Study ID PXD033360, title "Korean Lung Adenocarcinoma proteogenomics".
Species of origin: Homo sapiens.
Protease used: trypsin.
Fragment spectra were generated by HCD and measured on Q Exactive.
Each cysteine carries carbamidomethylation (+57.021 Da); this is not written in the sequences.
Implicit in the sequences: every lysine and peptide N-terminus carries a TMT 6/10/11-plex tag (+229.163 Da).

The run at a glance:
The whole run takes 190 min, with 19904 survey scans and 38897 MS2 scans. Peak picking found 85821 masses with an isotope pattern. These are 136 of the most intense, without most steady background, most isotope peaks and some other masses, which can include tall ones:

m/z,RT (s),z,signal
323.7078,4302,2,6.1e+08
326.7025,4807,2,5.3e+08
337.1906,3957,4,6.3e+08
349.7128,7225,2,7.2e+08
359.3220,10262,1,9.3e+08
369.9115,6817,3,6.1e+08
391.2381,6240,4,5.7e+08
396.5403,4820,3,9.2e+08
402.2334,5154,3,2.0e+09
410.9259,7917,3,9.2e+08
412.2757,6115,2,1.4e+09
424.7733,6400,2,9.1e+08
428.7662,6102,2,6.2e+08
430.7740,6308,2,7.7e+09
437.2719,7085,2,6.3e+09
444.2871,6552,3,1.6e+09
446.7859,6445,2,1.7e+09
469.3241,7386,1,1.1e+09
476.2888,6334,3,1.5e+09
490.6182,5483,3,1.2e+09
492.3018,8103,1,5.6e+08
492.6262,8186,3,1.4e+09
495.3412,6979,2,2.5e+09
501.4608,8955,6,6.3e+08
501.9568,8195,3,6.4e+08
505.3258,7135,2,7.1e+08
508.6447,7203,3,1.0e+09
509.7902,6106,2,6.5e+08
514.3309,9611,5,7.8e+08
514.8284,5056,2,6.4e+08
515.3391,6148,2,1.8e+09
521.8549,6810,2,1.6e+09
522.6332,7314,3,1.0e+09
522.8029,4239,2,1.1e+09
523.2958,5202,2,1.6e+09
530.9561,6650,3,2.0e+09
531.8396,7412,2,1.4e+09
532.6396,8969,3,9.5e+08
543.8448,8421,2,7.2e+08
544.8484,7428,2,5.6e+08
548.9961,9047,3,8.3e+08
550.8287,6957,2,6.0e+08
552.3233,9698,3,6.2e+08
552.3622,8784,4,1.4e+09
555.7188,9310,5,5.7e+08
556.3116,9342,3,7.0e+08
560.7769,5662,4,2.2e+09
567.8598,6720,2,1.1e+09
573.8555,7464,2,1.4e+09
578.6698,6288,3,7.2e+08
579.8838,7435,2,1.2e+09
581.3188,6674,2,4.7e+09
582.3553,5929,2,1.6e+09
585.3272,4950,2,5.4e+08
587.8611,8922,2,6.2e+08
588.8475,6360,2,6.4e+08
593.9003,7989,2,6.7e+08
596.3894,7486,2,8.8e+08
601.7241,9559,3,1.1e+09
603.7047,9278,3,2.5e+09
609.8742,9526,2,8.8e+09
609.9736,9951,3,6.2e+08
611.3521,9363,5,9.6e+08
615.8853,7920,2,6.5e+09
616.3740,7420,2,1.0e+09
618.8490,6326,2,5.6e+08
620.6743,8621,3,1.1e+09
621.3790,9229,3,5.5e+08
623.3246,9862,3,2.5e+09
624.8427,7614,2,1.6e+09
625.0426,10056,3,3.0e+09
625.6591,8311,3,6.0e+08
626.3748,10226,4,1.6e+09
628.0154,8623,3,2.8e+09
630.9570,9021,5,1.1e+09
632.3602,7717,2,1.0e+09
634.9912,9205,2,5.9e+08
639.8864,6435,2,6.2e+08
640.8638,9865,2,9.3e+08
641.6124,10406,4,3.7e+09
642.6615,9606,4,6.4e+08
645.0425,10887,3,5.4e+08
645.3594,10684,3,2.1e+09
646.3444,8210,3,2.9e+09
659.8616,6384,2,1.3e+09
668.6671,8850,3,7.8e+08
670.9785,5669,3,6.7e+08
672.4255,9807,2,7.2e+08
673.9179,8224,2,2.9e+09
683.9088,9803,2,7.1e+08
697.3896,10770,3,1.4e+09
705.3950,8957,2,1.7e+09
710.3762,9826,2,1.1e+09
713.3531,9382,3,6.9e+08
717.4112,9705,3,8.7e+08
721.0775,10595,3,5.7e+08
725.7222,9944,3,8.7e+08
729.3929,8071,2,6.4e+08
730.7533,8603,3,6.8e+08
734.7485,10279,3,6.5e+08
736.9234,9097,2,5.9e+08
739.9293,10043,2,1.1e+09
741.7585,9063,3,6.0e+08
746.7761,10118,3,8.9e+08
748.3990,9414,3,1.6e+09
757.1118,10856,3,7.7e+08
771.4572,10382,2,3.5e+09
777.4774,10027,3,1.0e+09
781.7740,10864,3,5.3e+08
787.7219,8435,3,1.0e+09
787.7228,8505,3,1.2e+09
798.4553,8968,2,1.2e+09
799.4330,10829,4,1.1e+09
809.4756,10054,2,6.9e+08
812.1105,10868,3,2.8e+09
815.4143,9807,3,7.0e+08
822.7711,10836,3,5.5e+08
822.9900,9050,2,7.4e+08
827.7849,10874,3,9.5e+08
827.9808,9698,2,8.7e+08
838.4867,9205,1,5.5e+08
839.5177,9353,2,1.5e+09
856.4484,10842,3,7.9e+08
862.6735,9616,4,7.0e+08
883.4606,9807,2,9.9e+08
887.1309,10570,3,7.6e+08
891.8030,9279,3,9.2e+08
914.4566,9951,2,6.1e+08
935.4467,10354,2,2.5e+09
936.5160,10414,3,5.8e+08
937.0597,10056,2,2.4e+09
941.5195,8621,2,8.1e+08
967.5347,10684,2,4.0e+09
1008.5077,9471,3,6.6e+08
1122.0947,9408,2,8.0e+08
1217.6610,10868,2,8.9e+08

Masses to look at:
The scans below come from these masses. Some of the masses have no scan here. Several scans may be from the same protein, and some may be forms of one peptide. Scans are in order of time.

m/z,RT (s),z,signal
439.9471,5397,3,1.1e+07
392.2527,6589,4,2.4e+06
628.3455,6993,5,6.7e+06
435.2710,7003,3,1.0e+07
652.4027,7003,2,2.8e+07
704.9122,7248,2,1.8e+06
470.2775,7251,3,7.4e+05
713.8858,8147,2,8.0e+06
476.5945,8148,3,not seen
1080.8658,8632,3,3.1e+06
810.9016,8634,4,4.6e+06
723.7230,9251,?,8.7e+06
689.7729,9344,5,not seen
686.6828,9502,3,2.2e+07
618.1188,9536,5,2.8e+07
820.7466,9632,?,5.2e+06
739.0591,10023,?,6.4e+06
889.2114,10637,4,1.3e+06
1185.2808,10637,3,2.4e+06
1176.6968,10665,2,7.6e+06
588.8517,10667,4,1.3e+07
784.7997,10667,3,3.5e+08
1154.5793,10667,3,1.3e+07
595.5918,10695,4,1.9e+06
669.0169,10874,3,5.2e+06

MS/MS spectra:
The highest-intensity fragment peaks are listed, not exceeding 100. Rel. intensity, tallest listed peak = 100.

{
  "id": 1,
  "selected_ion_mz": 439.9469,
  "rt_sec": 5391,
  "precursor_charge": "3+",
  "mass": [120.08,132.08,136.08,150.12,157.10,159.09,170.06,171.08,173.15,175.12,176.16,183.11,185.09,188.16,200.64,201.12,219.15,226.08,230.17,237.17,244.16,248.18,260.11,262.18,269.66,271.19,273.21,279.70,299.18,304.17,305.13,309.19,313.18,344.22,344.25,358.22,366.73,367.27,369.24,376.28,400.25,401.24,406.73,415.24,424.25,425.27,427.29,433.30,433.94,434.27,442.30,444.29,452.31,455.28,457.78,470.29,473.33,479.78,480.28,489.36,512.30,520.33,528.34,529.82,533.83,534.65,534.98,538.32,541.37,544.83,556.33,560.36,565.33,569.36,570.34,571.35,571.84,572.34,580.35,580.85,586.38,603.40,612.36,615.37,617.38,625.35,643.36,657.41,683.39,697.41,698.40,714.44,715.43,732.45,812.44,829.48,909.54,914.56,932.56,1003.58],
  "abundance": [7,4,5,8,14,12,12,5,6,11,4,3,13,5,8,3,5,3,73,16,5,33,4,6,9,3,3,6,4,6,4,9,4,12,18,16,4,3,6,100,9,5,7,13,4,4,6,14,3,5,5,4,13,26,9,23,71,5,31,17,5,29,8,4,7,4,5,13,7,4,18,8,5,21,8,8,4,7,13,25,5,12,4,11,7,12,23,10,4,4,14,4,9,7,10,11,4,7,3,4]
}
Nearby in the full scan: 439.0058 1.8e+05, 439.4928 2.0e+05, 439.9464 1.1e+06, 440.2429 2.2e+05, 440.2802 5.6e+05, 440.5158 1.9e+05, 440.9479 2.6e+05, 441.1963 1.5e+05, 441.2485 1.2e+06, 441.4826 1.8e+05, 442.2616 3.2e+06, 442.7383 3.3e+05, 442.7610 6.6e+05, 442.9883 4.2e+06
Top candidate: RTVENIK
How sure: confident, 99%
Not ruled out: none in contention
Source protein: Cytoplasmic dynein 1 heavy chain 1 (DYNC1H1, Q14204)
Fragment assignments:
y1 376.28
cleaved tag 230.17
b2-NH3 470.29
b3-NH3 569.36
y2 489.36
b4^2 358.22
b4-NH3 698.40
b5^2 415.24
y3 603.40
b5 829.48
b5-NH3 812.44
y6-H2O^2 457.78
b4 715.43
b5-NH3^2 406.73
y4 732.45
parent-NH3^3 434.27
b3 586.38
b2^2 244.16
y4-H2O 714.44
parent-H2O^3 433.94
y6 932.56

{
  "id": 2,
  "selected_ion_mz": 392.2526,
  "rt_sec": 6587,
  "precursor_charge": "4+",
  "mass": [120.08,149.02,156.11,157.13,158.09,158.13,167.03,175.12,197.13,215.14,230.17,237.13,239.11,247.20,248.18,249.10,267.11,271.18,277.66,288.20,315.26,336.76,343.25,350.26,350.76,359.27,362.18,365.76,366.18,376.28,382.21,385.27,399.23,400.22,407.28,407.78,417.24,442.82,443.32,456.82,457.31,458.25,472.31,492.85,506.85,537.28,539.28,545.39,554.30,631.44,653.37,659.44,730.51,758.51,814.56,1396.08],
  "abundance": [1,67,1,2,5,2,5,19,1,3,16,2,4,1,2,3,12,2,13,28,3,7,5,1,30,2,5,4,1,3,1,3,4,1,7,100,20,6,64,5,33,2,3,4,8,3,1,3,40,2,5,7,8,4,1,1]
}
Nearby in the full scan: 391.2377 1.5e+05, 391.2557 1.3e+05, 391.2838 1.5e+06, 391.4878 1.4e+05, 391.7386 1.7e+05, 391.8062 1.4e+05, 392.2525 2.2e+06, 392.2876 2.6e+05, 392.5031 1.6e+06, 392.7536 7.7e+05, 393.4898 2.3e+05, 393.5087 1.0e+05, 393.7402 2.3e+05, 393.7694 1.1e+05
Top candidate: IKNVVHELR
How sure: confident, 99%
Not ruled out: none in contention
Source protein: Cytoplasmic dynein 1 heavy chain 1 (DYNC1H1, Q14204)
Fragment assignments:
b3^2 407.78
y4 554.30
b4^2 457.31
b2^2 350.76
y2 288.20
y3 417.24
y1 175.12
cleaved tag 230.17
y4^2 277.66
int. HE 267.11
b5^2 506.85
y5 653.37
b1 343.25
y1-NH3 158.09
int. HE-CO 239.11
y3-H2O 399.23
y4-NH3 537.28
int. HE-H2O 249.10
a1 315.26
int. KN 472.31
y2-NH3 271.18
int. VH 237.13
b3 814.56
int. VHE 366.18
y3-NH3 400.22

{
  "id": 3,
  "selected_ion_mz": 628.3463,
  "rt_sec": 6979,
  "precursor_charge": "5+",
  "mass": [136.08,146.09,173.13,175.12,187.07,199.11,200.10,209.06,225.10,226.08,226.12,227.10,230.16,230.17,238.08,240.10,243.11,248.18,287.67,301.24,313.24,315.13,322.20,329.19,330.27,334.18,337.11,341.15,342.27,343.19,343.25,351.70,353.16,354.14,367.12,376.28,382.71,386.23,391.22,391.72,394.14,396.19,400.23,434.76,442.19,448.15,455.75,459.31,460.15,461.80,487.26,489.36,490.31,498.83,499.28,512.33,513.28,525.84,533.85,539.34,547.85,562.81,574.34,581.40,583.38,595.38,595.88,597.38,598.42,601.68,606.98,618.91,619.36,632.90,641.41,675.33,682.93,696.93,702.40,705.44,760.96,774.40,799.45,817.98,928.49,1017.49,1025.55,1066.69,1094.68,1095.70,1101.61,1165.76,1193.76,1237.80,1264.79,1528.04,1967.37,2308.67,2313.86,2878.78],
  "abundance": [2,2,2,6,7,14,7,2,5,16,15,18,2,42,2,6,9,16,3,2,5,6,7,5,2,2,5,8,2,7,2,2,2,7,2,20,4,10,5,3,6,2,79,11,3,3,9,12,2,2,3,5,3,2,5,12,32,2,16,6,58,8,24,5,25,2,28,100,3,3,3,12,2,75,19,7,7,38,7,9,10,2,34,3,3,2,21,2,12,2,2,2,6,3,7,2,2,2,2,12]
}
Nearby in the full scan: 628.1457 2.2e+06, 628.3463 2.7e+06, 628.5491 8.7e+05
Top candidate: VLRPQVTAVAQQNQGEVPEPQDM(ox)K selected as M+1
How sure: leaning, 75%
Not ruled out: VLRPQVTAVAQQNQGEVP(ox)EPQDMK selected as M+1 (doubtful, 5%); VLRPQVTAVAQQNQGEVPEP(ox)QDMK selected as M+1 (doubtful, 5%)
The doubt is over which residue is modified.
Source protein: Cytoplasmic dynein 1 heavy chain 1 (DYNC1H1, Q14204)
Fragment assignments (best match):
b9^2 597.38
b10^2 632.90
b8^2 547.85
cleaved tag 230.17
b11^2 696.93
y5-CH4SO 799.45
y3-CH4SO 574.34
y7-CH4SO 1025.55
y1 376.28
y2-CH4SO 459.31
b8 1094.68
b7^2 512.33
b12^2 760.96
int. PQD 341.15
b10 1264.79
y4-CH4SO 702.40
int. QGE 315.13
b9 1193.76
b3-NH3 581.40
y6-CH4SO 928.49
b3 598.42
b13^2 817.98
a8 1066.69
b6^2 461.80
a9 1165.76
a1 301.24

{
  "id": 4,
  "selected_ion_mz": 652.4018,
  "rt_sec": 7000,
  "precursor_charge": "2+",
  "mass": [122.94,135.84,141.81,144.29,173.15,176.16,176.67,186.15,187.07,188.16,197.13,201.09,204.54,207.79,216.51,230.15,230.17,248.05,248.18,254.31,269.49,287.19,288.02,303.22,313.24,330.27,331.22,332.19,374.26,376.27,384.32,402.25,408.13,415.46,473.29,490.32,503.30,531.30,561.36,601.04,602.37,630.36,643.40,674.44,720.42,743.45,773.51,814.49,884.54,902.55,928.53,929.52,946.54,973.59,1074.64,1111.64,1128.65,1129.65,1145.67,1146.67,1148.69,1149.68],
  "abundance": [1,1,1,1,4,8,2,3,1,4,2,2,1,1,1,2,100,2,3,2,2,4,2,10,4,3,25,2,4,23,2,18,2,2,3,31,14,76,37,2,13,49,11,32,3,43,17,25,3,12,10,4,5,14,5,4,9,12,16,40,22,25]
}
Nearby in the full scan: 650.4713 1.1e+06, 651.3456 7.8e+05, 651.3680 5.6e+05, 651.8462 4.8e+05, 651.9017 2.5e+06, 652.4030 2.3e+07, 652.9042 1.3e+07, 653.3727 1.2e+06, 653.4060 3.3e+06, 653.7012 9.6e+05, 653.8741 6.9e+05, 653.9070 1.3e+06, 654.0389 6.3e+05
Top candidate: TAEVLANK
How sure: confident, 99%
Not ruled out: none in contention
Source protein: Cytoplasmic dynein 1 heavy chain 1 (DYNC1H1, Q14204)
Fragment assignments:
cleaved tag 230.17
b3 531.30
b4 630.36
b5 743.45
y3 561.36
y4 674.44
y2 490.32
b6 814.49
b1 331.22
y1 376.27
b2 402.25
y5 773.51
a3 503.30
y7 973.59
a4 602.37
y6 902.55
parent-H2O^2 643.40
a1 303.22
b7 928.53
a2 374.26
y6-H2O 884.54
y2-NH3 473.29
int. AE 201.09

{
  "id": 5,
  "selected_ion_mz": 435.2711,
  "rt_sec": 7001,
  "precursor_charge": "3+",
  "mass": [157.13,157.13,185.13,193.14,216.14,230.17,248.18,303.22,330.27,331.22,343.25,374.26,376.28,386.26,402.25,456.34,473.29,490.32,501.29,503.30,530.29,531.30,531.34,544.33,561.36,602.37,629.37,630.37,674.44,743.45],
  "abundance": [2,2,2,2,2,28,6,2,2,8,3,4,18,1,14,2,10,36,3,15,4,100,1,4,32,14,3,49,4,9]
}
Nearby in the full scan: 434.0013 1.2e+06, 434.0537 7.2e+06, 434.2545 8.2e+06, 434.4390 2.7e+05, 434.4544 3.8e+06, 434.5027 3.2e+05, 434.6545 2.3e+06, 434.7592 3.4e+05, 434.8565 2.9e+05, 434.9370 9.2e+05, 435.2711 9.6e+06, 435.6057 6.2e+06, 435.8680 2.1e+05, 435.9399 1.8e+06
Same neutral mass as scan 4, at another charge and at about the same time. Recurring here: that scan's b2, b3, b4, b5, y1, y2, y3 and y4.
Top candidate: TAEVLANK
How sure: confident, 99%
Not ruled out: none in contention
Source protein: Cytoplasmic dynein 1 heavy chain 1 (DYNC1H1, Q14204)
Fragment assignments:
b3 531.30
b4 630.37
y2 490.32
y3 561.36
cleaved tag 230.17
y1 376.28
a3 503.30
a4 602.37
b2 402.25
y2-NH3 473.29
b5 743.45
b1 331.22
y4 674.44
y3-NH3 544.33
a2 374.26
int. LA-CO 157.13
a1 303.22
int. LA 185.13

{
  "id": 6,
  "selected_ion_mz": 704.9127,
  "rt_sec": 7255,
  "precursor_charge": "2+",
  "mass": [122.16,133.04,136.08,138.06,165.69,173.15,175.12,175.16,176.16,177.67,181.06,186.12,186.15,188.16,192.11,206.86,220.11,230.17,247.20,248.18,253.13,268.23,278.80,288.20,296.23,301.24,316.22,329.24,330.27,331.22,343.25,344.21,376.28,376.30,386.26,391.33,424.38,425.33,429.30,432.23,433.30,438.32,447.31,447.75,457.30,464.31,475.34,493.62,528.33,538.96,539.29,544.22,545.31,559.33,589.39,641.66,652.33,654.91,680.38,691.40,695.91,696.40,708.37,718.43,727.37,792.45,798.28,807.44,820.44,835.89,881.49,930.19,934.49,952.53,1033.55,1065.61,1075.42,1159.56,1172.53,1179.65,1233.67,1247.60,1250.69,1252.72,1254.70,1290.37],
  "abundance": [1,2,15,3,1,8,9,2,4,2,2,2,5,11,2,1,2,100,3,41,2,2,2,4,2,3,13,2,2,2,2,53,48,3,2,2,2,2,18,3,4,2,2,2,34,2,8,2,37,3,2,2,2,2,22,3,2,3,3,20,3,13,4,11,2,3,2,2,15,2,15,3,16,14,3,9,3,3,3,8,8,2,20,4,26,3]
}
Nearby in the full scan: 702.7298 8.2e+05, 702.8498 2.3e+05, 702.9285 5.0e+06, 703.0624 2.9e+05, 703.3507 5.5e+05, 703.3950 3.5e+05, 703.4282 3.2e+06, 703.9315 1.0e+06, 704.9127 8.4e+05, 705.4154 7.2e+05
Top candidate: NLAYENVK
How sure: confident, 99%
Not ruled out: none in contention
Source protein: Cytoplasmic dynein 1 heavy chain 1 (DYNC1H1, Q14204)
Fragment assignments:
cleaved tag 230.17
b1 344.21
y1 376.28
b3 528.33
b2 457.30
y3 589.39
b4 691.40
a2 429.30
b6 934.49
Imm-Y 136.08
y5 881.49
b5 820.44
y6 952.53
parent-NH3^2 696.40
a1 316.22
y4 718.43
y7 1065.61
y2 475.34
b7 1033.55
a5 792.45
parent-H2O^2 695.91

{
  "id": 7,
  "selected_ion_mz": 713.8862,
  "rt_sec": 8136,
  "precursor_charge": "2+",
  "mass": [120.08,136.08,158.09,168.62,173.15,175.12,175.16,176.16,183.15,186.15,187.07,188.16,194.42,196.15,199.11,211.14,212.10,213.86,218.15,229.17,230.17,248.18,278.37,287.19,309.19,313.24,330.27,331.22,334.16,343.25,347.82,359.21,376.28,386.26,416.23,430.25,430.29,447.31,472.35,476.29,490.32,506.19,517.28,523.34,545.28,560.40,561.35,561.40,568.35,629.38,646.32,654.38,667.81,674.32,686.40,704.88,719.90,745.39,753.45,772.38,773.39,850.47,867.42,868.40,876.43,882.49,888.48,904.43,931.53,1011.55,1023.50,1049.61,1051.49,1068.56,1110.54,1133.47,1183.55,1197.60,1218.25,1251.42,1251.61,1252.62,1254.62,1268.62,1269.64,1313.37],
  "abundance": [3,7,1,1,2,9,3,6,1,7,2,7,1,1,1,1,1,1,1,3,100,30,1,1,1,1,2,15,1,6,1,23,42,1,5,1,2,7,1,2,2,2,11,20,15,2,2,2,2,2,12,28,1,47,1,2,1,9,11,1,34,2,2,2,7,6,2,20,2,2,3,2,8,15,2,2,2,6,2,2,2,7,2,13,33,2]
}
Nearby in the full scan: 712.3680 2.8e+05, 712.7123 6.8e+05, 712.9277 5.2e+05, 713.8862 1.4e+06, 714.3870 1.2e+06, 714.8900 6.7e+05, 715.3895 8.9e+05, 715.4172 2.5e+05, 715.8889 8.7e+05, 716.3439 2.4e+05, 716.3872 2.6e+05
Top candidate: EGEEVMFK
How sure: confident, 99%
Not ruled out: none in contention
Source protein: Cytoplasmic dynein 1 heavy chain 1 (DYNC1H1, Q14204)
Fragment assignments:
cleaved tag 230.17
b4 674.32
y1 376.28
b5 773.39
y3 654.38
b1 359.21
y2 523.34
b6 904.43
y7 1068.56
a1 331.22
b3 545.28
a4 646.32
a3 517.28
y4 753.45
a5 745.39
b7 1051.49
a6 876.43
y5 882.49
b2 416.23
Imm-F 120.08
a7 1023.50
parent-H2O^2 704.88
int. GE 187.07

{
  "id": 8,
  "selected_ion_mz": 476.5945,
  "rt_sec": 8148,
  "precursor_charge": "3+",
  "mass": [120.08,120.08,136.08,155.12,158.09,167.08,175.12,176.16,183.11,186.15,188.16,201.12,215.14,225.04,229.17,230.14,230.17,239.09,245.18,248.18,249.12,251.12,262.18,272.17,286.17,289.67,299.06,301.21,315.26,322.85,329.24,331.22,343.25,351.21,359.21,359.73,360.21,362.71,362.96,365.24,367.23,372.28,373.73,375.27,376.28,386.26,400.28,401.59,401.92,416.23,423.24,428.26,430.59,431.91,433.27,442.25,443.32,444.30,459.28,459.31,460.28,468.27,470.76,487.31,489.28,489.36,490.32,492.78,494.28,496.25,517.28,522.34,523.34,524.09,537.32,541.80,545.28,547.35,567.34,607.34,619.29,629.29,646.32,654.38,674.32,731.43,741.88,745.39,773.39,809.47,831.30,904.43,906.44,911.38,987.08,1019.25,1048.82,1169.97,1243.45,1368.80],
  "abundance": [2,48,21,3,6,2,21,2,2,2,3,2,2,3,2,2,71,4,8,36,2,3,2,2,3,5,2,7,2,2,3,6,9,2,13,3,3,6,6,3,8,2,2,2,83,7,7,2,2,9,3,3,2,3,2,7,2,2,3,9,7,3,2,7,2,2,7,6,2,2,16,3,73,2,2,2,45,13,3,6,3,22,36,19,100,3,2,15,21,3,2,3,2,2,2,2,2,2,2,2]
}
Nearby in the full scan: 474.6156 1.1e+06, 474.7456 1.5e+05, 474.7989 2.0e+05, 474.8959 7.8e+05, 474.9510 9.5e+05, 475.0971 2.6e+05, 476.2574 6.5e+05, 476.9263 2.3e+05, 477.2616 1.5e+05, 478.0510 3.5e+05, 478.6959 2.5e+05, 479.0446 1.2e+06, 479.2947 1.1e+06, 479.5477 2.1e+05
Top candidate: EGEEVMFK selected as M+1
How sure: confident, 99%
Not ruled out: none in contention
Source protein: Cytoplasmic dynein 1 heavy chain 1 (DYNC1H1, Q14204)
Fragment assignments:
b4 674.32
y1 376.28
y2 523.34
cleaved tag 230.17
Imm-F 120.08
b3 545.28
a4 646.32
b5 773.39
y3 654.38
a3 517.28
a5 745.39
b1 359.21
b2 416.23
a1 331.22
b6 904.43
y2^2 262.18

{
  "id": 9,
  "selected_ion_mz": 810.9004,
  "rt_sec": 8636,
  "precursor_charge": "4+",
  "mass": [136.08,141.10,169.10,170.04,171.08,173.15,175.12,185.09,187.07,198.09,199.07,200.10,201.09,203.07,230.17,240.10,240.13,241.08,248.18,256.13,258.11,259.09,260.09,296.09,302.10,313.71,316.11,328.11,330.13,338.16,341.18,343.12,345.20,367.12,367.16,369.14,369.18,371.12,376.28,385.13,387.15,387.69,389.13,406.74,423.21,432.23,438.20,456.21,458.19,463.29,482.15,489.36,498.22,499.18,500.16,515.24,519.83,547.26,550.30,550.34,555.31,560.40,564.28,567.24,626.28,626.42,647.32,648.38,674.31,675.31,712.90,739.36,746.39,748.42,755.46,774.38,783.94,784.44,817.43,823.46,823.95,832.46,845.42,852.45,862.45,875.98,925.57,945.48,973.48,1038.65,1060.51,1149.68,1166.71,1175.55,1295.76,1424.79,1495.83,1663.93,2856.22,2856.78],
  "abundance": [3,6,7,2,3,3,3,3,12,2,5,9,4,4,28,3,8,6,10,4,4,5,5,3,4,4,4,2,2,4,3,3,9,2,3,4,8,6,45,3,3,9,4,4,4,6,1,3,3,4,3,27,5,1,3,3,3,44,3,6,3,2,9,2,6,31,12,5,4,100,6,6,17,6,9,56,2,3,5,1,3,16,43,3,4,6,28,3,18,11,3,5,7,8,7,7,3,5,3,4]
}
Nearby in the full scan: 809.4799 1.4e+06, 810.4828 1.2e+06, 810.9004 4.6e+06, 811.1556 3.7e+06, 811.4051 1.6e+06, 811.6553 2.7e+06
Top candidate: DSDQVAQSDGEESPAAEEQLLGEHIK
How sure: confident, 99%
Not ruled out: none in contention
Source protein: Protein transport protein Sec31A (SEC31A, O94979)
Fragment assignments:
b4 675.31
b5 774.38
y1 376.28
b3 547.26
b6 845.42
y3 626.42
y6 925.57
cleaved tag 230.17
y2 489.36
b7 973.48
a5 746.39
y13^2 832.46
int. GE 187.07
a4 647.32
y7 1038.65
y4 755.46
int. AQ 200.10
b1 345.20
b9 1175.55
int. PAAE 369.18
int. PAA 240.13
int. PA 169.10
y8 1166.71
y10 1424.79
y9 1295.76
int. PAAEEQ 626.28
int. EE-H2O 241.08
int. PA-CO 141.10
y11^2 748.42
y14^2 875.98
y10^2 712.90
b2 432.23
y9^2 648.38
int. PAAEE 498.22
int. SDG 260.09
a6 817.43
y8-NH3 1149.68
int. EE 259.09
y13 1663.93
int. SD 203.07
int. AE 201.09
int. GEE 316.11
y3^2 313.71
int. EEQ-H2O 369.14
int. DGE 302.10
int. EQ 258.11
y6^2 463.29
int. SPA 256.13
int. SDGE 389.13
y5^2 406.74
int. EEQ 387.15
b8 1060.51
int. SP 185.09
a7 945.48
y7^2 519.83
y13-NH3^2 823.95
y11 1495.83
int. AEEQ 458.19
int. EQ-H2O 240.10
y13^3 555.31
y12^2 isotope 784.44
int. AEE 330.13
y12^2 783.94
y13-H2O^2 823.46

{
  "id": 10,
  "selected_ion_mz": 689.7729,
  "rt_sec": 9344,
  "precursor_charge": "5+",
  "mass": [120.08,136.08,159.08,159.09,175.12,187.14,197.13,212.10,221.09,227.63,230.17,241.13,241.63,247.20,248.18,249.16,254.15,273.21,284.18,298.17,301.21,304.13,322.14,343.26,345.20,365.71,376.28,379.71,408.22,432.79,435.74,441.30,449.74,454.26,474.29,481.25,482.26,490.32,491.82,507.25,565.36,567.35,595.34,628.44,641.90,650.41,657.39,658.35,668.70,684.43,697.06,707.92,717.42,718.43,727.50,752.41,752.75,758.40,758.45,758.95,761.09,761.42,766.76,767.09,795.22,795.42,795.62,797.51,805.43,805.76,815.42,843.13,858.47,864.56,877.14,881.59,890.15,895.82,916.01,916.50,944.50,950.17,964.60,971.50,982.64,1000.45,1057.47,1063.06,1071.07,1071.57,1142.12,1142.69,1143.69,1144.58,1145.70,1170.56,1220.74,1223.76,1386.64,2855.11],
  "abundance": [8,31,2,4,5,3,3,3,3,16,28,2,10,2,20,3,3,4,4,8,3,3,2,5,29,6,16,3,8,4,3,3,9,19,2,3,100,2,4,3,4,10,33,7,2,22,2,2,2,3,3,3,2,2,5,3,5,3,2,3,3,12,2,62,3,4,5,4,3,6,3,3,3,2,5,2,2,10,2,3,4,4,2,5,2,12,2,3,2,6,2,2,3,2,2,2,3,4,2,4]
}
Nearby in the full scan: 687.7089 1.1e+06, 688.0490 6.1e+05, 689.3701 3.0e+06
Top candidate: DHLYGTLDPNTREWTDGLFTHVLRK selected as M+2
How sure: confident, 98%
Not ruled out: none in contention
Source protein: Cytoplasmic dynein 1 heavy chain 1 (DYNC1H1, Q14204)
Fragment assignments:
b2 482.26
y17^3 767.09
b3 595.34
Imm-Y 136.08
b1 345.20
cleaved tag 230.17
y9^2 650.41
a2 454.26
y1 376.28
y21^3 895.82
b2^2 241.63
a3 567.35
b6-H2O^2 449.74
b5^2 408.22
b3^2 298.17
Imm-F 120.08
y3-NH3 628.44
y18^3 isotope 805.76
y4-NH3 727.50
y7^2 565.36
Imm-W 159.09
y22^3 950.17
y5-NH3^2 432.79
y6^2 491.82
y11^2 isotope 758.95
b5 815.42
int. YGT-H2O 304.13
b4^2 379.71
y13^2 isotope 916.50
b4 758.40
y10^2 707.92
y18^3 805.43
y19^3 843.13
int. YG 221.09
int. PN 212.10
y5^2 441.30
y6 982.64
y9-NH3^2 641.90
y11^2 758.45
y5-NH3 864.56
b8 1144.58
y13^2 916.01
int. YGT 322.14
y5 881.59
int. GT 159.08

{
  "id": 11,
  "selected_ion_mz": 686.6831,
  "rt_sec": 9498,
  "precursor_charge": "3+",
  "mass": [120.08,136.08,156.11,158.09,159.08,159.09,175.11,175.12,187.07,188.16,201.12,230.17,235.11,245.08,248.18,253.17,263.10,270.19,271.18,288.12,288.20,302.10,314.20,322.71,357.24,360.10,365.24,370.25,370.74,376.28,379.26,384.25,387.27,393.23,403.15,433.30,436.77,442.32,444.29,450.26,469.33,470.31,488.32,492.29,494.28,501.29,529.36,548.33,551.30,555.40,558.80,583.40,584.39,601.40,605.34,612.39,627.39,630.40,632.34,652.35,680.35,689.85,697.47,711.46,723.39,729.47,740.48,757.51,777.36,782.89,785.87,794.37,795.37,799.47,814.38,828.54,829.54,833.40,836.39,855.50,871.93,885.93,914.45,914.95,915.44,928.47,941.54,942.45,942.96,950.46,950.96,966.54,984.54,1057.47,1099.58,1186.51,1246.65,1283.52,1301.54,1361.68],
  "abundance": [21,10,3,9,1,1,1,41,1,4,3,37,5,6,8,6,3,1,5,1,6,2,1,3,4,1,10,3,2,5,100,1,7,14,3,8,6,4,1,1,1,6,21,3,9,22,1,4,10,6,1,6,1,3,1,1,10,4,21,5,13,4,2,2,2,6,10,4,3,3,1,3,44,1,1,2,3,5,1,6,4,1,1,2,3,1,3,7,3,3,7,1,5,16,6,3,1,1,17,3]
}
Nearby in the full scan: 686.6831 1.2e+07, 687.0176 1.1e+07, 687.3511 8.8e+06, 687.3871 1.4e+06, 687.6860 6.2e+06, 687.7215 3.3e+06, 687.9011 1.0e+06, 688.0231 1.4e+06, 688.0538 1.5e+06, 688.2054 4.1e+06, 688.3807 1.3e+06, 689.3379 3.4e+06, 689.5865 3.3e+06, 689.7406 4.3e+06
Top candidate: YTGEDFDEDLRTVLR
How sure: confident, 99%
Not ruled out: none in contention
Source protein: Cytoplasmic dynein 1 heavy chain 1 (DYNC1H1, Q14204)
Fragment assignments:
y6^2 379.26
b5 795.37
y1 175.12
cleaved tag 230.17
y8^2 501.29
y4 488.32
y10^2 632.34
Imm-F 120.08
b9 1301.54
b7 1057.47
b1 393.23
b4 680.35
y5-NH3 627.39
y6-NH3 740.48
a1 365.24
Imm-Y 136.08
b3 551.30
y1-NH3 158.09
b2 494.28
b6 942.45
y3 387.27
y9-NH3 1099.58
y7^2 436.77
int. ED 245.08
y7-NH3 855.50
y4-H2O 470.31
y2 288.20
int. DF-CO 235.11
y2-NH3 271.18
y14^2 833.40
a4 652.35
y8-NH3 984.54
y11^2 689.85
y6 757.51
int. DF 263.10
y13^2 782.89
int. TV 201.12
b5-H2O 777.36
b8 1186.51
y11-NH3 1361.68
y8-H2O^2 492.29
int. TGED 403.15
y5^2 322.71
int. GED 302.10
y6-NH3^2 370.74
int. TG 159.08
int. DED 360.10
y2-H2O 270.19
b12^2 836.39
y9^2 558.80
int. GE 187.07
b13^2 885.93
b11^2 785.87
b9-H2O 1283.52
y10-NH3 1246.65
int. TGE 288.12
y5-NH3^2 314.20
a6 914.45

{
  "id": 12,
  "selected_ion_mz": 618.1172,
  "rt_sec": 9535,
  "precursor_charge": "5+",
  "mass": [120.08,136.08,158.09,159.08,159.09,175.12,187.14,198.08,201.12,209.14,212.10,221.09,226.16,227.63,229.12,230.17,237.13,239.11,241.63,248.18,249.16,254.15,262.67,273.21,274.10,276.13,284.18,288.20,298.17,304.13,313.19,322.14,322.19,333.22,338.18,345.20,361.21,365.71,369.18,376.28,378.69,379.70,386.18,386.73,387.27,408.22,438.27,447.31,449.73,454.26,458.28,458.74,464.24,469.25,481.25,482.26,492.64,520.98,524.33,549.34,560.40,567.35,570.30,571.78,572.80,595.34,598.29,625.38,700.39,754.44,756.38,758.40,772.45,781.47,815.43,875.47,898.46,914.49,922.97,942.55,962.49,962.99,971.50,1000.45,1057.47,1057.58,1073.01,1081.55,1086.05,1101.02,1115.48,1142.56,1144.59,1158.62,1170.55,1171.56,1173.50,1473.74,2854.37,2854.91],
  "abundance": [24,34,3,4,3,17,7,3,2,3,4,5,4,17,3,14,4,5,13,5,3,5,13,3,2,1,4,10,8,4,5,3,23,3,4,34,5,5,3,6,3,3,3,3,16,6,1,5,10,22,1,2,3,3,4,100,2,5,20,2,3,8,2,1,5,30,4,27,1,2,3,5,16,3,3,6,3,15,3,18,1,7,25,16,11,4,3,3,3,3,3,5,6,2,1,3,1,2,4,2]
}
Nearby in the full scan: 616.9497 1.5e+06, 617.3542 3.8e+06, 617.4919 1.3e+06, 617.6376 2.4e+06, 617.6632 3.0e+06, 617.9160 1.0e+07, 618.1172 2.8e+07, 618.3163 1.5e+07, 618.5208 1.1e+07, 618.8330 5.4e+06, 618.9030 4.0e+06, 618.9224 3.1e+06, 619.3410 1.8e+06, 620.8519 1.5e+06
Top candidate: DHLYGTLDPNTREWTDGLFTHVLR selected as M+1
How sure: fairly confident, 95%
Not ruled out: none in contention
Source protein: Cytoplasmic dynein 1 heavy chain 1 (DYNC1H1, Q14204)
Fragment assignments:
b2 482.26
Imm-Y 136.08
b1 345.20
b3 595.34
y5 625.38
y16^2 971.50
Imm-F 120.08
a2 454.26
y4 524.33
y8 942.55
y1 175.12
y6 772.45
y3 387.27
cleaved tag 230.17
b2^2 241.63
y4^2 262.67
b6-H2O^2 449.73
y2 288.20
a3 567.35
b3^2 298.17
y16-NH3^2 962.99
b8 1144.59
b5^2 408.22
int. YG 221.09
b4 758.40
y5^2 313.19
int. TH 239.11
b8^2 572.80
int. HV 237.13
int. THV 338.18
int. GT 159.08
int. PN 212.10
int. PNTRE 598.29
y9 1057.58
int. YGT-H2O 304.13
y15^2 922.97
Imm-W 159.09
b6-H2O 898.46
b17^2 1101.02
int. HV-CO 209.14
y1-NH3 158.09
b4^2 379.70
int. YGT 322.14
int. PNTR 469.25
int. LD 229.12
int. FTH 386.18
y6^2 386.73
b5 815.43
b2-H2O 464.24
int. LD-CO 201.12
int. TDG 274.10
y12 1473.74
b6^2 458.74
y6-H2O 754.44
y10 1158.62
y16-H2O^2 962.49

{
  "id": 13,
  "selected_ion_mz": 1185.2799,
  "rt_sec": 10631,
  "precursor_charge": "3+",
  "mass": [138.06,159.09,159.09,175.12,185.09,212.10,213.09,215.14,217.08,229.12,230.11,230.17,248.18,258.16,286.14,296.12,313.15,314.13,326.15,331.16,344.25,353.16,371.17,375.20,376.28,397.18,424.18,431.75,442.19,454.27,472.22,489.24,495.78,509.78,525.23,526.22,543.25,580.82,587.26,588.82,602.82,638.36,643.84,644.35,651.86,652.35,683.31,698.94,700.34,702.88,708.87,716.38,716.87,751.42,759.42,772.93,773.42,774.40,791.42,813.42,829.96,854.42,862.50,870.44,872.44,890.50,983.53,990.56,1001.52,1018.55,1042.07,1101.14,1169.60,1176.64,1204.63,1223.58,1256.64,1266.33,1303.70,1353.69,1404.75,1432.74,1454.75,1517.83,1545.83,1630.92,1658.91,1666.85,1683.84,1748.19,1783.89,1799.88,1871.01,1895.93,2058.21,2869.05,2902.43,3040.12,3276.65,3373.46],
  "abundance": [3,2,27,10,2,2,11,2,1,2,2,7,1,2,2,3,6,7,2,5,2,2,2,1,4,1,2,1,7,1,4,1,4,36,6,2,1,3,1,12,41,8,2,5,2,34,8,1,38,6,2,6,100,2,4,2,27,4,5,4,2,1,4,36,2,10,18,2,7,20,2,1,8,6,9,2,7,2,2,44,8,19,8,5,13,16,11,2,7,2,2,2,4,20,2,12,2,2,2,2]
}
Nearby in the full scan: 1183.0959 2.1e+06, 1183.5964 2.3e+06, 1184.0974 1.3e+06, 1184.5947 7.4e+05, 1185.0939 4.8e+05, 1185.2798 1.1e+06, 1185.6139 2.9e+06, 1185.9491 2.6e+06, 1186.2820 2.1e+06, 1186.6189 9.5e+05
Top candidate: REEFVQWVELLPDTQTPSWLGLPNNAER
How sure: confident, 99%
Not ruled out: none in contention
Source protein: Cytoplasmic dynein 1 heavy chain 1 (DYNC1H1, Q14204)
Fragment assignments:
b9^2 716.87
y12 1353.69
b7^2 602.82
y6 700.34
b6^2 509.78
y8 870.44
b8^2 652.35
b10^2 773.42
Imm-W 159.09
b6 1018.55
y17 1895.93
b9 1432.74
y9 983.53
a11 1630.92
b10 1545.83
int. PD 213.09
b11 1658.91
b5 890.50
y1 175.12
b7 1204.63
y10 1169.60
y13 1454.75
a9 1404.75
y6-NH3 683.31
int. PDTQ 442.19
y15 1683.84
int. PDT 314.13
b6-NH3 1001.52
y11 1256.64
cleaved tag 230.17
a7 1176.64
int. TQT-H2O 313.15
b3 644.35
b4 791.42
a10 1517.83
int. TQT 331.16
b4-NH3 774.40
y4-NH3 472.22
y7 813.42
a5 862.50
int. PDT-H2O 296.12
b2^2 258.16
b11^2 829.96
int. VE 229.12
int. PS 185.09
a6 990.56
int. PSW-H2O 353.16
b8 1303.70
int. PNN 326.15
int. TPS 286.14
int. PN 212.10
int. PNNAE 526.22
int. PSW 371.17
b8-NH3^2 643.84
int. TQ 230.11
y4 489.24
int. DT 217.08
int. PDTQT 543.25
y3 375.20
int. PNNA 397.18

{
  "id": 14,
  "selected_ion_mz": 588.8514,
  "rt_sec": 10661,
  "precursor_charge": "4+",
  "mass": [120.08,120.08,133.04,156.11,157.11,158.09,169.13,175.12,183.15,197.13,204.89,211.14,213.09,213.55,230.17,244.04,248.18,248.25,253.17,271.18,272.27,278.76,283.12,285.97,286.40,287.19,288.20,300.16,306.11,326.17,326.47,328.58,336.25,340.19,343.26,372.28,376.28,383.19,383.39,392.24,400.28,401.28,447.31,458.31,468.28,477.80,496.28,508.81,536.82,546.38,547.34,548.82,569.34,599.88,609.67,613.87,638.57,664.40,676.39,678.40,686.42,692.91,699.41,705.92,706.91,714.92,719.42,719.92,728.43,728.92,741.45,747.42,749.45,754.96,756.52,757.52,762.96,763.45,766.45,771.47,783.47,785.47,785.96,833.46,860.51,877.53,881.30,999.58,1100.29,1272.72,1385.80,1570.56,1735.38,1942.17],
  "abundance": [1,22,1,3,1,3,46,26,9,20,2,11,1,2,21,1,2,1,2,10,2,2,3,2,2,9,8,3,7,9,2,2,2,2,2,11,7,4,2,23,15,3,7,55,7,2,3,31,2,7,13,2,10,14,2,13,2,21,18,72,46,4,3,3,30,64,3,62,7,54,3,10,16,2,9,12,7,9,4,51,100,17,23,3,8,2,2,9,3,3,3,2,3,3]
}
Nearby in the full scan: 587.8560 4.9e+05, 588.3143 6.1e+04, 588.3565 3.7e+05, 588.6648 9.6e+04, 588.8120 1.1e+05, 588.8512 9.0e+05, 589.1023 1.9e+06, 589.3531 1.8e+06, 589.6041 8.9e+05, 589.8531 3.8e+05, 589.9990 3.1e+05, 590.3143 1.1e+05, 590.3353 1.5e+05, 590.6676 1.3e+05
Top candidate: GIFEALRPLETLPVEGLIR
How sure: confident, 99%
Not ruled out: none in contention
Source protein: Cytoplasmic dynein 1 heavy chain 1 (DYNC1H1, Q14204)
Fragment assignments:
y7 783.47
b10^2 678.40
b11-H2O^2 719.92
y4 458.31
b11^2 728.92
int. PV-CO 169.13
y6 686.42
b7^2 508.81
y1 175.12
y7^2 392.24
b12^2 isotope 785.96
Imm-F 120.08
cleaved tag 230.17
int. PV 197.13
b4 676.39
b12^2 785.47
b2 400.28
b3 547.34
b9^2 613.87
int. PL 211.14
a2 372.28
y5-H2O 569.34
y2-NH3 271.18
b5 747.42
b7-NH3 999.58
int. PVE 326.17
b1 287.19
int. PL-CO 183.15
y2 288.20
b6 860.51
y7-NH3 766.45
int. PVEG 383.19
int. PVEGL 496.28
y1-NH3 158.09
int. EGL 300.16
y3 401.28
b8-NH3^2 548.82
int. PLE 340.19
y1-H2O 157.11

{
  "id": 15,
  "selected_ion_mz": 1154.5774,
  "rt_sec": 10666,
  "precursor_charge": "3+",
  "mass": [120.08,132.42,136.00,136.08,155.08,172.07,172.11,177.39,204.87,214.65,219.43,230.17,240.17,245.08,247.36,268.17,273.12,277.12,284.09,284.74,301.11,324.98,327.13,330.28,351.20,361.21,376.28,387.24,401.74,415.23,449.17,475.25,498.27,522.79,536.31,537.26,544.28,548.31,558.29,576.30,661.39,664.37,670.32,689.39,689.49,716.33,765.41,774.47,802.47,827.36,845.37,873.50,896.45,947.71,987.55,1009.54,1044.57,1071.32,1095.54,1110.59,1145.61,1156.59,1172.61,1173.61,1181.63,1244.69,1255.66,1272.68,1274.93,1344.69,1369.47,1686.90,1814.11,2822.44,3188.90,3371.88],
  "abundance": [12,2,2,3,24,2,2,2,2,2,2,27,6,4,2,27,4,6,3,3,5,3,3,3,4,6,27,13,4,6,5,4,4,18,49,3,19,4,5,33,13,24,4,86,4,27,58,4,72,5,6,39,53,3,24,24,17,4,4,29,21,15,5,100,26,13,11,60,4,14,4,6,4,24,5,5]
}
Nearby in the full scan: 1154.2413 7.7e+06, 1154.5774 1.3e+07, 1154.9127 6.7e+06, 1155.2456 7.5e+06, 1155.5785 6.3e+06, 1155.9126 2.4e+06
Top candidate: MNTLLANGEVPGLFEGDEYATLMTQCK selected as M+1
How sure: confident, 99%
Not ruled out: none in contention
Source protein: Cytoplasmic dynein 1 heavy chain 1 (DYNC1H1, Q14204)
Fragment assignments:
b9 1173.61
b4 689.39
b5 802.47
b10 1272.68
y4 765.41
y5 896.45
y2 536.31
b6 873.50
b3 576.30
y7 1110.59
int. PGL 268.17
cleaved tag 230.17
y1 376.28
y8 1181.63
b7 987.55
y3 664.37
int. PG 155.08
y6 1009.54
int. PGLFE 544.28
b8 1044.57
b9-NH3 1156.59
y9 1344.69
a4 661.39
a10 1244.69
Imm-F 120.08
b10-NH3 1255.66
b1 361.21
int. FE 277.12
int. PGLF 415.23
b14 1686.90
b3-H2O 558.29
int. NGE 301.11
int. FEGD 449.17
a3 548.31
b2 475.25
a5 774.47
int. DE 245.08
Imm-Y 136.08
int. NG 172.07

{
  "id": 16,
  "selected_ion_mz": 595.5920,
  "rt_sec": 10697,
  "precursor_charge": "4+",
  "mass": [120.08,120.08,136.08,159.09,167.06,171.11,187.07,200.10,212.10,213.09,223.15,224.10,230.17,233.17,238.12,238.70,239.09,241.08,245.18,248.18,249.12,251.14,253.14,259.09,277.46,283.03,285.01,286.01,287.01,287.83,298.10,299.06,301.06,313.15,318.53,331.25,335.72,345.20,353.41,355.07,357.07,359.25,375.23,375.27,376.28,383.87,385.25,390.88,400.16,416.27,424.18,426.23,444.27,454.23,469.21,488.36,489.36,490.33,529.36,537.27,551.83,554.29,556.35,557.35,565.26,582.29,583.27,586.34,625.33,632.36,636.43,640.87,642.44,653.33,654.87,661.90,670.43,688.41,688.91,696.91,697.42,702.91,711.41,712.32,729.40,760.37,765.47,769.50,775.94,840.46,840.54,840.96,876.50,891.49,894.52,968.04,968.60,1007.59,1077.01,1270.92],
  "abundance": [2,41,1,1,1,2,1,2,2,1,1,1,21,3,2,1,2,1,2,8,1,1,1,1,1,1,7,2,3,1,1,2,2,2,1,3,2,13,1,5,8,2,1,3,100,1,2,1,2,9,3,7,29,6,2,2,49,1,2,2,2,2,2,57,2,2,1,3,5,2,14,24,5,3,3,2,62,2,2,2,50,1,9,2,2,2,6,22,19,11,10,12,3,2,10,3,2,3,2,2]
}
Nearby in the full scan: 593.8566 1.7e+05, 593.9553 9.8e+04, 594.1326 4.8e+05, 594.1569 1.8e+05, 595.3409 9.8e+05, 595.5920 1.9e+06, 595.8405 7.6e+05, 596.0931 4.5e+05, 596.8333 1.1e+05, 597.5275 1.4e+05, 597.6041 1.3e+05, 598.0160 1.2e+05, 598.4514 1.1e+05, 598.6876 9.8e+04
Top candidate: DVLLVAQGEM(ox)ALEEFLK
How sure: fairly confident, 90%
Not ruled out: none in contention
Source protein: Cytoplasmic dynein 1 heavy chain 1 (DYNC1H1, Q14204)
Fragment assignments:
y1 376.28
b4 670.43
b3 557.35
y2 489.36
Imm-F 120.08
b2 444.27
b5 769.50
cleaved tag 230.17
y3 636.43
b1 345.20
b6 840.54
y5 894.52
a2 416.27
y4 765.47
a4 642.44
y6 1007.59
y5-H2O 876.50
a3 529.36
b7 968.60
y1-NH3 359.25
int. AQ 200.10
y2^2 245.18
int. VA 171.11
int. GE 187.07
int. EE-H2O 241.08
int. EE 259.09

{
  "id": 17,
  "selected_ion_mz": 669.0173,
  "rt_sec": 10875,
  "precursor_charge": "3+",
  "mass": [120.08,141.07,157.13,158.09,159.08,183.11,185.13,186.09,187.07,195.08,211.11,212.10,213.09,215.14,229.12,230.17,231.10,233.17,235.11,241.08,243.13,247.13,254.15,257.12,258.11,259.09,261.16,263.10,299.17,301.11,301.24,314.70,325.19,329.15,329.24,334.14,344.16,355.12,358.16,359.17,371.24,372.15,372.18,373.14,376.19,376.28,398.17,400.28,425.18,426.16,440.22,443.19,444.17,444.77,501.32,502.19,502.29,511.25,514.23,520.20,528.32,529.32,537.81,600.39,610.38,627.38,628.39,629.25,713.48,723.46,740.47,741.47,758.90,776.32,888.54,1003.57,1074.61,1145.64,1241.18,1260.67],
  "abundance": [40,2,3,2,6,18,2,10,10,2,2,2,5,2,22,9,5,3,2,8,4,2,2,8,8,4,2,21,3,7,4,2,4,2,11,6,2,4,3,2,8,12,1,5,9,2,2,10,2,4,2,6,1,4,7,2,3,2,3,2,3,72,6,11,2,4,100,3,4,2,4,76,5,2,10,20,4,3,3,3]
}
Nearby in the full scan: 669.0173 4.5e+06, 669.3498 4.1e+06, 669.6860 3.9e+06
Top candidate: VAEVLFDAADANAIEEV
How sure: confident, 99%
Not ruled out: none in contention
Source protein: Cytoplasmic dynein 1 heavy chain 1 (DYNC1H1, Q14204)
Fragment assignments:
b4 628.39
b5 741.47
b3 529.32
Imm-F 120.08
y2-H2O 229.12
int. FD 263.10
b7 1003.57
int. ADAN 372.15
a4 600.39
b1 329.24
int. DA 187.07
b2 400.28
int. AN 186.09
b6 888.54
cleaved tag 230.17
int. LFD 376.19
int. ANA 257.12
int. DAA 258.11
int. EE-H2O 241.08
int. DAN 301.11
a3 501.32
int. DA-CO 159.08
int. FDA 334.14
int. DAAD 373.14
int. EE-CO 231.10
b8 1074.61
int. EE 259.09
a5 713.48
a1 301.24
int. IE 243.13
int. LF-CO 233.17
b9 1145.64
y3-H2O 358.16
b10 1260.67
int. NAI 299.17
int. AI-CO 157.13
b5-H2O 723.46
int. FD-CO 235.11
int. AI 185.13
y2 247.13
b4-H2O 610.38
int. AN-CO 158.09
int. LF 261.16
int. IE-CO 215.14
int. AADA 329.15
int. IEE 372.18

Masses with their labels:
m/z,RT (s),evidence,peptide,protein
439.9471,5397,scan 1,RTVENIK,DYNC1H1
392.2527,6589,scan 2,IKNVVHELR,DYNC1H1
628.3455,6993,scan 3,VLRPQVTAVAQQNQGEVPEPQDM(ox)K selected as M+1 (site uncertain),DYNC1H1
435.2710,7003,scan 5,TAEVLANK,DYNC1H1
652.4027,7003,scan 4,TAEVLANK,DYNC1H1
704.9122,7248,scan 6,NLAYENVK,DYNC1H1
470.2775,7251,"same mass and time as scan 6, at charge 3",NLAYENVK,DYNC1H1
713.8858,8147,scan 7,EGEEVMFK,DYNC1H1
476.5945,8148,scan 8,EGEEVMFK selected as M+1,DYNC1H1
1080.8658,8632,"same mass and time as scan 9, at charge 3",DSDQVAQSDGEESPAAEEQLLGEHIK,SEC31A
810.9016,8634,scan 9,DSDQVAQSDGEESPAAEEQLLGEHIK,SEC31A
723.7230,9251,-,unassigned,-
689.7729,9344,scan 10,DHLYGTLDPNTREWTDGLFTHVLRK selected as M+2,DYNC1H1
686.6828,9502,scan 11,YTGEDFDEDLRTVLR,DYNC1H1
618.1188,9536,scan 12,DHLYGTLDPNTREWTDGLFTHVLR selected as M+1,DYNC1H1
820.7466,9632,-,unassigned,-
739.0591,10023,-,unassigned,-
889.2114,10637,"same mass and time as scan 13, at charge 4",REEFVQWVELLPDTQTPSWLGLPNNAER,DYNC1H1
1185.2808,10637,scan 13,REEFVQWVELLPDTQTPSWLGLPNNAER,DYNC1H1
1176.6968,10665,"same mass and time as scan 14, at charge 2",GIFEALRPLETLPVEGLIR,DYNC1H1
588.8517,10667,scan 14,GIFEALRPLETLPVEGLIR,DYNC1H1
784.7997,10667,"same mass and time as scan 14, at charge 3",GIFEALRPLETLPVEGLIR,DYNC1H1
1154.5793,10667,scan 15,MNTLLANGEVPGLFEGDEYATLMTQCK selected as M+1,DYNC1H1
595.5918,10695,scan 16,DVLLVAQGEM(ox)ALEEFLK,DYNC1H1
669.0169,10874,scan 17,VAEVLFDAADANAIEEV,DYNC1H1

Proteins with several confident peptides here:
- Scans 1, 2, 3, 4, 5, 6, 7, 8, 10, 11, 12, 13, 14, 15, 16 and 17: 14 peptides of Cytoplasmic dynein 1 heavy chain 1 (DYNC1H1, Q14204). These scans cover residues 483-531, 955-963, 1448-1464, 1680-1687, 2061-2068, 2262-2286, 2805-2823, 2967-2981, 3008-3034, 4302-4329 and 4400-4406 of its 4646 residues.